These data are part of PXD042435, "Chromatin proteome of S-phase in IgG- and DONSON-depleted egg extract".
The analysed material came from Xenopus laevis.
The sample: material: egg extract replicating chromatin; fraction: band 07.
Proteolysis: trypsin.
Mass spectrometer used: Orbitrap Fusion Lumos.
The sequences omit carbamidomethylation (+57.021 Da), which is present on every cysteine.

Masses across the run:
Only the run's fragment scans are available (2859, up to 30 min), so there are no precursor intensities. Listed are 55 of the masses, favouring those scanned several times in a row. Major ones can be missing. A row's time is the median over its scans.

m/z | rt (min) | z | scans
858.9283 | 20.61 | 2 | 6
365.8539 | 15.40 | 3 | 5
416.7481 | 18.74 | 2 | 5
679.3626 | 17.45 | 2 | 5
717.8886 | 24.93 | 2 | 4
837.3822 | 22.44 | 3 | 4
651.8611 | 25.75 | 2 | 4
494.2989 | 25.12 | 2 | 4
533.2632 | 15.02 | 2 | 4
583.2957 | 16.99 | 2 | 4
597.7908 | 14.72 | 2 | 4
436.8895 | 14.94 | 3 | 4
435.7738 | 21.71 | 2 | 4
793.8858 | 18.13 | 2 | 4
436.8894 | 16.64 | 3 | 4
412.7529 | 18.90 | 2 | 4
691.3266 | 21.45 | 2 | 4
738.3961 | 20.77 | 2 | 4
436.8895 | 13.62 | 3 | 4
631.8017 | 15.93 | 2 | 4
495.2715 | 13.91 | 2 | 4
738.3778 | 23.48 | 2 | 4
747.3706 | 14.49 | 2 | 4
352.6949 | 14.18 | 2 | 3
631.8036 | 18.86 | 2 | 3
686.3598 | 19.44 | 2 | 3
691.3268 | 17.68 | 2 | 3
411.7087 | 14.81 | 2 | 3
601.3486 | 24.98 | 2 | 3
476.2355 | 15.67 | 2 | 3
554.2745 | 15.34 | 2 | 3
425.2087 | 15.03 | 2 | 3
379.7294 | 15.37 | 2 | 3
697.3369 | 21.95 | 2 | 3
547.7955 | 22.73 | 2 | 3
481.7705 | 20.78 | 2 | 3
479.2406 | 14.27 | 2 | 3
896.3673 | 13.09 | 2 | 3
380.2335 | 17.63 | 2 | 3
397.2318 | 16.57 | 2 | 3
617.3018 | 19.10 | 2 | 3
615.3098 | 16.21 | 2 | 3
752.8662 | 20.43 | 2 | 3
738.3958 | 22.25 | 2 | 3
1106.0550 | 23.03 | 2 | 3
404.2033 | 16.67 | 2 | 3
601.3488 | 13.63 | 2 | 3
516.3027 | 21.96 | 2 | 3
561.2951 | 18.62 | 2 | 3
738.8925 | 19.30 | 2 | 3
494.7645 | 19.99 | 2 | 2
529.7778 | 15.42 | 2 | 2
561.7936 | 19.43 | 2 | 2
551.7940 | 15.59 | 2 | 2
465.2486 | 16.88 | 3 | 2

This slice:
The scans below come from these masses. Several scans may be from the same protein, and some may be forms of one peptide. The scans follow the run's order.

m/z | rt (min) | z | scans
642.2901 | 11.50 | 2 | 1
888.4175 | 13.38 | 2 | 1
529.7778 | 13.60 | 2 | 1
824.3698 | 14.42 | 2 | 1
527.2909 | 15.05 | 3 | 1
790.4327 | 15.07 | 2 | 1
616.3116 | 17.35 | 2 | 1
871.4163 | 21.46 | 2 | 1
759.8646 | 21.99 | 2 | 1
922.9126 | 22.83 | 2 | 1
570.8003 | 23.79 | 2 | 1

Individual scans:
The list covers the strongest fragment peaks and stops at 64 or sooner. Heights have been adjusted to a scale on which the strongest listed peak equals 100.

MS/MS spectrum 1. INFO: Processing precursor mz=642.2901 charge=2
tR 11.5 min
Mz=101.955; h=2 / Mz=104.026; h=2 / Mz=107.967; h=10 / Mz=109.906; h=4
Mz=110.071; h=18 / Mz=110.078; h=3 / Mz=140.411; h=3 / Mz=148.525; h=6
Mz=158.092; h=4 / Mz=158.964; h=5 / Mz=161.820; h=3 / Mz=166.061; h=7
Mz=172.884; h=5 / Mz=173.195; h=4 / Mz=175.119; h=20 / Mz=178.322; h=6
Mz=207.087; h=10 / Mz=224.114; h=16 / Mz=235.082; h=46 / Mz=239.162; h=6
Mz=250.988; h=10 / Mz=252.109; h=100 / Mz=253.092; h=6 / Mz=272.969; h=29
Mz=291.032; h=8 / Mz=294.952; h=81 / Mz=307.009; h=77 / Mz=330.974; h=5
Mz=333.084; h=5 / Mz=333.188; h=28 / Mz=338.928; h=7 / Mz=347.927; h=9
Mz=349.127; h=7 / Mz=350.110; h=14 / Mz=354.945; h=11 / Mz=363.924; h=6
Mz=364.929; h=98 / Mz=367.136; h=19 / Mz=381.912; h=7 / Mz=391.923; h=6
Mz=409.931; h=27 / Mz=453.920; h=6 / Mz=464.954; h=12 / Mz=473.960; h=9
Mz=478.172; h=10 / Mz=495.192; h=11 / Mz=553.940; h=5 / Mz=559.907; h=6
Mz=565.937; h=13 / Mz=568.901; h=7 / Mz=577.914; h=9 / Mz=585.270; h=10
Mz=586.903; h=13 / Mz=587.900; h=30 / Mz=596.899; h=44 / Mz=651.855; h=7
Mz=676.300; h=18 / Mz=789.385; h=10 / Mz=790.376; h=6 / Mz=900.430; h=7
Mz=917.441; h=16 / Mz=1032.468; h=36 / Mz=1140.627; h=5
Putative peptide: NHDQINNDSAR
Confidence: high, 99%
Source protein: Maternal DNA replication licensing factor mcm3 (mmcm3, P49739)
Assignments: 175.119 y1 | 333.188 y3 | 676.300 y6 | 789.385 y7 | 917.441 y8 | 1032.468 y9 | 585.270 y10(2+) | 252.109 b2 | 367.136 b3 | 495.192 b4 | 158.092 y1-NH3 | 235.082 b2-NH3 | 349.127 b3-H2O | 350.110 b3-NH3 | 478.172 b4-NH3 | 224.114 a2 | 110.071 immonium H

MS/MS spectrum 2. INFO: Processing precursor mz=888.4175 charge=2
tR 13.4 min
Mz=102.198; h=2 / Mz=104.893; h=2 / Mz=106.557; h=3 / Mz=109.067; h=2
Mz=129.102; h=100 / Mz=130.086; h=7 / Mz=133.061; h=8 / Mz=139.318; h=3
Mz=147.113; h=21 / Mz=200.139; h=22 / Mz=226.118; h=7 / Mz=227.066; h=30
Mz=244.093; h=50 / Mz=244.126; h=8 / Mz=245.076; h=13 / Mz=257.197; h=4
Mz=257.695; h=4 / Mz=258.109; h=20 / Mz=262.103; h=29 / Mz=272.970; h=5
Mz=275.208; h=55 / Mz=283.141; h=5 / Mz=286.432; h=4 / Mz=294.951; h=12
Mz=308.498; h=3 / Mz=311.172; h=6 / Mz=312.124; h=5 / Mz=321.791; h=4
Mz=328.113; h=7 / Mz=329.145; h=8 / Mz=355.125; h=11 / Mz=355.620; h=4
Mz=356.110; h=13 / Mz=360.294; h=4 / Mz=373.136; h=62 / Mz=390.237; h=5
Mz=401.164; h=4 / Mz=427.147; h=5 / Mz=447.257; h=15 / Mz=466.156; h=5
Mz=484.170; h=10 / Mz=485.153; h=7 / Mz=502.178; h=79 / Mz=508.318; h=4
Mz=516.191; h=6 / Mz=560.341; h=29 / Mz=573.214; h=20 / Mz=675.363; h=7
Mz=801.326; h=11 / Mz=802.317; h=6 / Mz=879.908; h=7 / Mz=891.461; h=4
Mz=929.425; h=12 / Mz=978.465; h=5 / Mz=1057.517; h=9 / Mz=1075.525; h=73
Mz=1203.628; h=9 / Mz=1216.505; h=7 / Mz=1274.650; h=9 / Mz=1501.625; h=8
Putative peptide: [Acetyl]-SDQEAKPSSEDLGDKK
Confidence: high, 99%
Source protein: Small ubiquitin-related modifier 1-A (sumo1-a, O57686) (or a close relative)
Assignments: 147.113 y1 | 275.208 y2 | 390.237 y3 | 447.257 y4 | 560.341 y5 | 675.363 y6 | 978.465 y9 | 1075.525 y10 | 1203.628 y11 | 1274.650 y12 | 245.076 b2 | 373.136 b3 | 502.178 b4 | 573.214 b5 | 1216.505 b11 | 1501.625 b14 | 129.102 y1-H2O | 130.086 y1-NH3 | 257.197 y2-H2O | 1057.517 y10-H2O | 227.066 b2-H2O | 355.125 b3-H2O | 356.110 b3-NH3 | 484.170 b4-H2O | 485.153 b4-NH3 | 879.908 precursor-NH3(2+) | 200.139 int AK | 244.093 int DQ | 258.109 int QE | 329.145 int QEA | 401.164 int PSSE | 516.191 int PSSED

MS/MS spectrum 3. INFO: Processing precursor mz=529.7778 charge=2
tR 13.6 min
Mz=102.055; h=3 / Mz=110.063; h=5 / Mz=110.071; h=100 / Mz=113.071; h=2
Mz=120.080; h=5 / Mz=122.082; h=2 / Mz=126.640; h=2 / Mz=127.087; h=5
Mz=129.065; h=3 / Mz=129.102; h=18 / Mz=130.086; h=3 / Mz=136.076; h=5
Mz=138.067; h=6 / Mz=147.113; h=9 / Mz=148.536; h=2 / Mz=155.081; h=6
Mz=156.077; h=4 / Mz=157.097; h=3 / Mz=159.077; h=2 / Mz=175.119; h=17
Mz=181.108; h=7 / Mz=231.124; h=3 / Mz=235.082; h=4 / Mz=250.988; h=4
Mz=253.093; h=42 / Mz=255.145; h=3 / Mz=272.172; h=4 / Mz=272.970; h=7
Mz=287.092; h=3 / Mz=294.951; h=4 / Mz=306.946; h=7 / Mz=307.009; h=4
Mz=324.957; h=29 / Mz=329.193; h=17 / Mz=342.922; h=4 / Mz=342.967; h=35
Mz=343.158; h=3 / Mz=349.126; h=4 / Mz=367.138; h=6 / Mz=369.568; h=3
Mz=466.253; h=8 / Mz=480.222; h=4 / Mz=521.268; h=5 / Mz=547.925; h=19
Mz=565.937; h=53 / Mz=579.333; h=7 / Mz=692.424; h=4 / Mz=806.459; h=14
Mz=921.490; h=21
Putative peptide: HDNLLHGPR
Confidence: high, 99%
Source protein: Maternal DNA replication licensing factor mcm3 (mmcm3, P49739)
Assignments: 175.119 y1 | 272.172 y2 | 329.193 y3 | 466.253 y4 | 579.333 y5 | 692.424 y6 | 806.459 y7 | 921.490 y8 | 253.093 b2 | 367.138 b3 | 480.222 b4 | 255.145 y2-NH3 | 235.082 b2-H2O | 349.126 b3-H2O | 521.268 precursor-NH3(2+) | 127.087 int GP-CO | 155.081 int GP | 343.158 int DNL | 110.071 immonium H

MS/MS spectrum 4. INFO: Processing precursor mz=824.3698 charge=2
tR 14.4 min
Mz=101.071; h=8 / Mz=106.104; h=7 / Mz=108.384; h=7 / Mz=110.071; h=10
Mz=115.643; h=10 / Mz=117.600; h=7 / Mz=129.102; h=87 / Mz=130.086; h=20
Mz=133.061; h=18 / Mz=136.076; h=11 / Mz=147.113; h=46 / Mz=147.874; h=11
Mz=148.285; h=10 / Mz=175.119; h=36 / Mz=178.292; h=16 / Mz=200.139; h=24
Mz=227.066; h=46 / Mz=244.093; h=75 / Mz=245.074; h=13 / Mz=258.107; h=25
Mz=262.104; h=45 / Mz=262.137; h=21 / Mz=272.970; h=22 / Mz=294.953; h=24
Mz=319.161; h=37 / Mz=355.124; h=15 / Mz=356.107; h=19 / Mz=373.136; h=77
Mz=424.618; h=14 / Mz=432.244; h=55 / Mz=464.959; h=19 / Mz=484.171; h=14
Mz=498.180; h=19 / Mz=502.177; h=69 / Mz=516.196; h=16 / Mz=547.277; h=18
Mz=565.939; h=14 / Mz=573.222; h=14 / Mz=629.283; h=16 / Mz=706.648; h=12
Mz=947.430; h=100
Against scan 2, the neutral mass is about 128.10 Da lighter. The peaks in common include that scan's b2, b3, b4, b5 and y1. Shifted by that mass: that scan's y3 to 262.137 (y2 here), y4 to 319.161 (y3 here), y5 to 432.244 (y4 here), y6 to 547.277 (y5 here), y10 to 947.430 (y9 here).
Putative peptide: [Acetyl]-SDQEAKPSSEDLGDK
Confidence: high, 99%
Source protein: Small ubiquitin-related modifier 1-A (sumo1-a, O57686) (or a close relative)
Assignments: 147.113 y1 | 262.137 y2 | 319.161 y3 | 432.244 y4 | 547.277 y5 | 947.430 y9 | 245.074 b2 | 373.136 b3 | 502.177 b4 | 573.222 b5 | 129.102 y1-H2O | 130.086 y1-NH3 | 227.066 b2-H2O | 355.124 b3-H2O | 356.107 b3-NH3 | 484.171 b4-H2O | 200.139 int AK | 244.093 int DQ | 258.107 int QE | 516.196 int PSSED | 101.071 immonium Q

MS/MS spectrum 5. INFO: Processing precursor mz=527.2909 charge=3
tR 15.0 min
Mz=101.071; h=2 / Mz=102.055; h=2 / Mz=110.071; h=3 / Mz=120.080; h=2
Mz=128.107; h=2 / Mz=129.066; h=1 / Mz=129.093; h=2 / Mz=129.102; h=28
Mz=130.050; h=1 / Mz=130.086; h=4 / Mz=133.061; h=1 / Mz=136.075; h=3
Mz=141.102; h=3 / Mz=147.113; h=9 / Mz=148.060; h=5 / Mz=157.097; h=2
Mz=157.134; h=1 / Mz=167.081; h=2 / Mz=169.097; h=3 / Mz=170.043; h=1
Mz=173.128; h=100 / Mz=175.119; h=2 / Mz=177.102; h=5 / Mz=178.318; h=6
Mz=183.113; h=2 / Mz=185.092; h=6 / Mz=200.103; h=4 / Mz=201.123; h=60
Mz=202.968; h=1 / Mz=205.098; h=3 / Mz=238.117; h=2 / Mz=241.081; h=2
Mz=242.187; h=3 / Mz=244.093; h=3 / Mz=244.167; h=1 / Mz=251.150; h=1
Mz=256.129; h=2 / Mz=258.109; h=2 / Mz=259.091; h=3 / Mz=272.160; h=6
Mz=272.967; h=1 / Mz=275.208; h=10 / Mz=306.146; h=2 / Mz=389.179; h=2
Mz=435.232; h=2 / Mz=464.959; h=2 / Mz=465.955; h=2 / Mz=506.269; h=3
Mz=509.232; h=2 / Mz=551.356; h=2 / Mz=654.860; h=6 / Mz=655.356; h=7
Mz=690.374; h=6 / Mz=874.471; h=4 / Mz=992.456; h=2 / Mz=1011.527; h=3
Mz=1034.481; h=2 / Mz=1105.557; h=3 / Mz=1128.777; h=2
Putative peptide: SLAPSIHGHEYIKK
Confidence: high, 99%
Source protein: Maternal DNA replication licensing factor mcm3 (mmcm3, P49739)
Assignments: 147.113 y1 | 275.208 y2 | 551.356 y4 | 874.471 y7 | 1011.527 y8 | 506.269 y8(2+) | 654.860 y11(2+) | 690.374 y12(2+) | 201.123 b2 | 272.160 b3 | 129.102 y1-H2O | 130.086 y1-NH3 | 183.113 b2-H2O | 173.128 a2 | 244.167 a3 | 141.102 int AP-CO | 157.097 int PS-CO | 167.081 int PS-H2O | 169.097 int AP | 185.092 int PS | 238.117 int APS-H2O | 242.187 int IK | 251.150 int IH | 256.129 int APS | 435.232 int PSIH | 102.055 immonium E | 110.071 immonium H | 136.075 immonium Y | 655.356 y11(2+) 13C

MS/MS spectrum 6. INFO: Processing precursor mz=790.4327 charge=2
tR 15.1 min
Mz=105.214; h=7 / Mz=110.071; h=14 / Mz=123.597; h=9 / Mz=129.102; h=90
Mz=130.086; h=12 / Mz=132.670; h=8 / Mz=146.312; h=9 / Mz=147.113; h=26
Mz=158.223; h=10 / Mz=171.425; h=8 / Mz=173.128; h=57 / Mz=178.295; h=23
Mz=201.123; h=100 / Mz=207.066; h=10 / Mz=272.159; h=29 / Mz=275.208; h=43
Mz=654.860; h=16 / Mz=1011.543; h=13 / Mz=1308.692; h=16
The same neutral mass as scan 5, at another charge and at about the same time. Recurring here: that scan's b2, b3, y1, y2, y8 and y11(2+).
Putative peptide: SLAPSIHGHEYIKK
Confidence: fairly high, 90%
Source protein: Maternal DNA replication licensing factor mcm3 (mmcm3, P49739)
Assignments: 147.113 y1 | 275.208 y2 | 1011.543 y8 | 1308.692 y11 | 654.860 y11(2+) | 201.123 b2 | 272.159 b3 | 129.102 y1-H2O | 130.086 y1-NH3 | 173.128 a2 | 110.071 immonium H

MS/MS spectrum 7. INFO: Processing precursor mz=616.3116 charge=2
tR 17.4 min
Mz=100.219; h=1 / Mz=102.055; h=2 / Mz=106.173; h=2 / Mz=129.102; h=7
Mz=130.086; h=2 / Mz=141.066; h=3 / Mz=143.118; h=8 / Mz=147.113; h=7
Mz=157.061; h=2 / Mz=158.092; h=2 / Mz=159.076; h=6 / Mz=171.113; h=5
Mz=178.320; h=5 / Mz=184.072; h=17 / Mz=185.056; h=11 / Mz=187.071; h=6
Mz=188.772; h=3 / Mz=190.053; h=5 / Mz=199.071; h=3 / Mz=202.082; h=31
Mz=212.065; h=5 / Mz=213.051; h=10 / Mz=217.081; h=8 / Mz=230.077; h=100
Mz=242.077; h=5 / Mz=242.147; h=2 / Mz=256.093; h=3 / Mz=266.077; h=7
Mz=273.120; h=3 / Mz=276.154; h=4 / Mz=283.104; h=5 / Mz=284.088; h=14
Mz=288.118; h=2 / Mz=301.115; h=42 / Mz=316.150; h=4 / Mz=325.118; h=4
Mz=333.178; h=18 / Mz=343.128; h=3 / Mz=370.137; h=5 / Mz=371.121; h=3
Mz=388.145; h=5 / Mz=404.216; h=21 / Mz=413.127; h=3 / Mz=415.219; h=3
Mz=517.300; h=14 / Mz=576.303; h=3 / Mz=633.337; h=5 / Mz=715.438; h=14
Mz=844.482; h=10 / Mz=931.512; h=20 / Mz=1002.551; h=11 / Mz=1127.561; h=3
Putative peptide: NDASEVVLAGEK
Confidence: high, 99%
Source protein: E3 ubiquitin-protein ligase UHRF (XELAEV_18006024mg, A0A974E0E3)
Assignments: 147.113 y1 | 276.154 y2 | 333.178 y3 | 404.216 y4 | 517.300 y5 | 715.438 y7 | 844.482 y8 | 931.512 y9 | 1002.551 y10 | 230.077 b2 | 301.115 b3 | 388.145 b4 | 129.102 y1-H2O | 130.086 y1-NH3 | 316.150 y3-NH3 | 212.065 b2-H2O | 213.051 b2-NH3 | 283.104 b3-H2O | 284.088 b3-NH3 | 370.137 b4-H2O | 371.121 b4-NH3 | 202.082 a2 | 273.120 a3 | 141.066 int AS-H2O | 159.076 int AS | 187.071 int DA | 199.071 int SE-H2O | 217.081 int SE | 288.118 int ASE | 415.219 int SEVV | 102.055 immonium E

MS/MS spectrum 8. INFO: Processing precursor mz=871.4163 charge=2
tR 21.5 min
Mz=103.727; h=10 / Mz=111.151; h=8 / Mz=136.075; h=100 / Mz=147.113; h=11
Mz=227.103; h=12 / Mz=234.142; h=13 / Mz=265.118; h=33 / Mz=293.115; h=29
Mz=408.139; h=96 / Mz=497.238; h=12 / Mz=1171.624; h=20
Putative peptide: YEDYPENGVVQLTSK
Confidence: fairly high, 90%
Source protein: E3 ubiquitin-protein ligase UHRF (XELAEV_18006024mg, A0A974E0E3)
Assignments: 147.113 y1 | 234.142 y2 | 1171.624 y11 | 293.115 b2 | 408.139 b3 | 265.118 a2 | 227.103 int PE | 497.238 int PENGV | 136.075 immonium Y

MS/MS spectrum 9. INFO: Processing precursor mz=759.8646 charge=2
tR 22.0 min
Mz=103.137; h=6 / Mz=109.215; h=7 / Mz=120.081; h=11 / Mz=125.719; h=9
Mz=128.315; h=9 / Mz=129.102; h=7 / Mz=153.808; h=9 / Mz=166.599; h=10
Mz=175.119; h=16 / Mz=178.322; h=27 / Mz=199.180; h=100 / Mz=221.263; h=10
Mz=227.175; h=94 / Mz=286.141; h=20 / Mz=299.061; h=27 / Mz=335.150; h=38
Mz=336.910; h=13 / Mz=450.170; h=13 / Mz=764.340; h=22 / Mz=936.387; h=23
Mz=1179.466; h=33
Putative peptide: LLLGDAGDSLNDCR
Confidence: high, 99%
Source protein: E3 ubiquitin-protein ligase UHRF (XELAEV_18006024mg, A0A974E0E3)
Assignments: 175.119 y1 | 335.150 y2 | 450.170 y3 | 764.340 y6 | 936.387 y8 | 1179.466 y11 | 227.175 b2 | 199.180 a2 | 286.141 int LGD

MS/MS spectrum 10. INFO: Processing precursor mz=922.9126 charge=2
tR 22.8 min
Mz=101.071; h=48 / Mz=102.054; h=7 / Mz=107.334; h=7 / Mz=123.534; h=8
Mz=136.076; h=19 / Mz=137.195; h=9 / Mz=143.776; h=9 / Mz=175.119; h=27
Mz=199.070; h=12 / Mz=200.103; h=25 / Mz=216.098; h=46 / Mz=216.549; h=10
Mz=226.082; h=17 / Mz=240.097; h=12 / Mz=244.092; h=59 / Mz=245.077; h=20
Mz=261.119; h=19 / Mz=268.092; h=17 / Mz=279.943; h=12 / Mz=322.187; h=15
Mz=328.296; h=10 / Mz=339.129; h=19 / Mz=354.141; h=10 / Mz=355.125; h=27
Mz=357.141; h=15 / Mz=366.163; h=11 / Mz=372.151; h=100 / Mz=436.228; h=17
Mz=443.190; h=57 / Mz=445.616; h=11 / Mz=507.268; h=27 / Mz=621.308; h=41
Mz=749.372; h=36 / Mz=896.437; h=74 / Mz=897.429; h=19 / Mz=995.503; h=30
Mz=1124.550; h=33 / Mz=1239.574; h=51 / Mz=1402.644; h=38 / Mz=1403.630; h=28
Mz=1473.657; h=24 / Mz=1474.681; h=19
Putative peptide: NEQAYDEVFQNANFR
Confidence: high, 99%
Source protein: Replication protein A 70 kDa DNA-binding subunit (rpa1, Q01588)
Assignments: 175.119 y1 | 322.187 y2 | 436.228 y3 | 507.268 y4 | 621.308 y5 | 749.372 y6 | 896.437 y7 | 995.503 y8 | 1124.550 y9 | 1239.574 y10 | 1402.644 y11 | 1473.657 y12 | 244.092 b2 | 372.151 b3 | 443.190 b4 | 226.082 b2-H2O | 354.141 b3-H2O | 355.125 b3-NH3 | 216.098 a2 | 200.103 int QA | 245.077 int DE | 101.071 immonium Q | 102.054 immonium E | 136.076 immonium Y

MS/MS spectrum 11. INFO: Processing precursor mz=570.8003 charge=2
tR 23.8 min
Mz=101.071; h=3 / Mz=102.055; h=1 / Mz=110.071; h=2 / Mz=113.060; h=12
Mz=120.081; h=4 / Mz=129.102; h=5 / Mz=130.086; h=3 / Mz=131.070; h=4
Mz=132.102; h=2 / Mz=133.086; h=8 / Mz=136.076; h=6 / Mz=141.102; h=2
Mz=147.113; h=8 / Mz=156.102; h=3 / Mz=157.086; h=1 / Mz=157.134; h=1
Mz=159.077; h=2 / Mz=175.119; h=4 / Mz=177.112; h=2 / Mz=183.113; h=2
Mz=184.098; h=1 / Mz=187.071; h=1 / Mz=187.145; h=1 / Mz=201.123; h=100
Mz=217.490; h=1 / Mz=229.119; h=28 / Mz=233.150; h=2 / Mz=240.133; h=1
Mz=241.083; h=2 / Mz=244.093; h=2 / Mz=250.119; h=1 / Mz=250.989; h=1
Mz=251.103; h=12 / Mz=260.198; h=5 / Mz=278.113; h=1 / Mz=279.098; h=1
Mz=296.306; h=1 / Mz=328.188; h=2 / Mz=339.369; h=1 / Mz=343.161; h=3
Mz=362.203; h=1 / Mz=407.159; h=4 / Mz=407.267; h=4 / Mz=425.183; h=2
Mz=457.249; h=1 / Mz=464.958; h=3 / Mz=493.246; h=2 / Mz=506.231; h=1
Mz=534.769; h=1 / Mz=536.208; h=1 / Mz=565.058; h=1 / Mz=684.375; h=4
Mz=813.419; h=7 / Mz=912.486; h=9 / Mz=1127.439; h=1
Putative peptide: DIVENYFLK
Confidence: high, 99%
Source protein: Transcription intermediary factor 1-beta isoform X1 (trim28.S, A0A1L8FGJ0)
Assignments: 147.113 y1 | 260.198 y2 | 407.267 y3 | 684.375 y5 | 813.419 y6 | 912.486 y7 | 229.119 b2 | 328.188 b3 | 129.102 y1-H2O | 130.086 y1-NH3 | 201.123 a2 | 244.093 int EN | 250.119 int NY-CO | 278.113 int NY | 343.161 int VEN | 407.159 int ENY | 425.183 int NYF | 102.055 immonium E | 120.081 immonium F | 136.076 immonium Y

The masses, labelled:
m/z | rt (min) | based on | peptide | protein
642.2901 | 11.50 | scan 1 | NHDQINNDSAR | mmcm3
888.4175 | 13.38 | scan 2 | [Acetyl]-SDQEAKPSSEDLGDKK | sumo1-a (or a close relative)
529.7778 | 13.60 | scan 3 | HDNLLHGPR | mmcm3
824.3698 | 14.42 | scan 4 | [Acetyl]-SDQEAKPSSEDLGDK | sumo1-a (or a close relative)
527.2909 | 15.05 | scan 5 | SLAPSIHGHEYIKK | mmcm3
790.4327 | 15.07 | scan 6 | SLAPSIHGHEYIKK | mmcm3
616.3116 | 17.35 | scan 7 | NDASEVVLAGEK | E3 ubiquitin-protein ligase UHRF (A0A974E0E3)
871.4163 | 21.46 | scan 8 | YEDYPENGVVQLTSK | E3 ubiquitin-protein ligase UHRF (A0A974E0E3)
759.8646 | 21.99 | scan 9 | LLLGDAGDSLNDCR | E3 ubiquitin-protein ligase UHRF (A0A974E0E3)
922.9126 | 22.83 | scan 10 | NEQAYDEVFQNANFR | rpa1
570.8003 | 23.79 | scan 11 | DIVENYFLK | trim28.S

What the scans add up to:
- Scans 1, 3, 5 and 6: 3 peptides of Maternal DNA replication licensing factor mcm3 (mmcm3, P49739). These scans cover residues 302-315, 548-556 and 599-609 of its 807 residues.
- Scans 2 and 4: 2 peptides of Small ubiquitin-related modifier 1-A (sumo1-a, O57686). These scans cover residues 2-17 of its 102 residues. Each could also come from a close relative.
- Scans 7, 8 and 9: 3 peptides of E3 ubiquitin-protein ligase UHRF (XELAEV_18006024mg, A0A974E0E3). These scans cover residues 133-147, 204-217 and 313-324 of its 722 residues.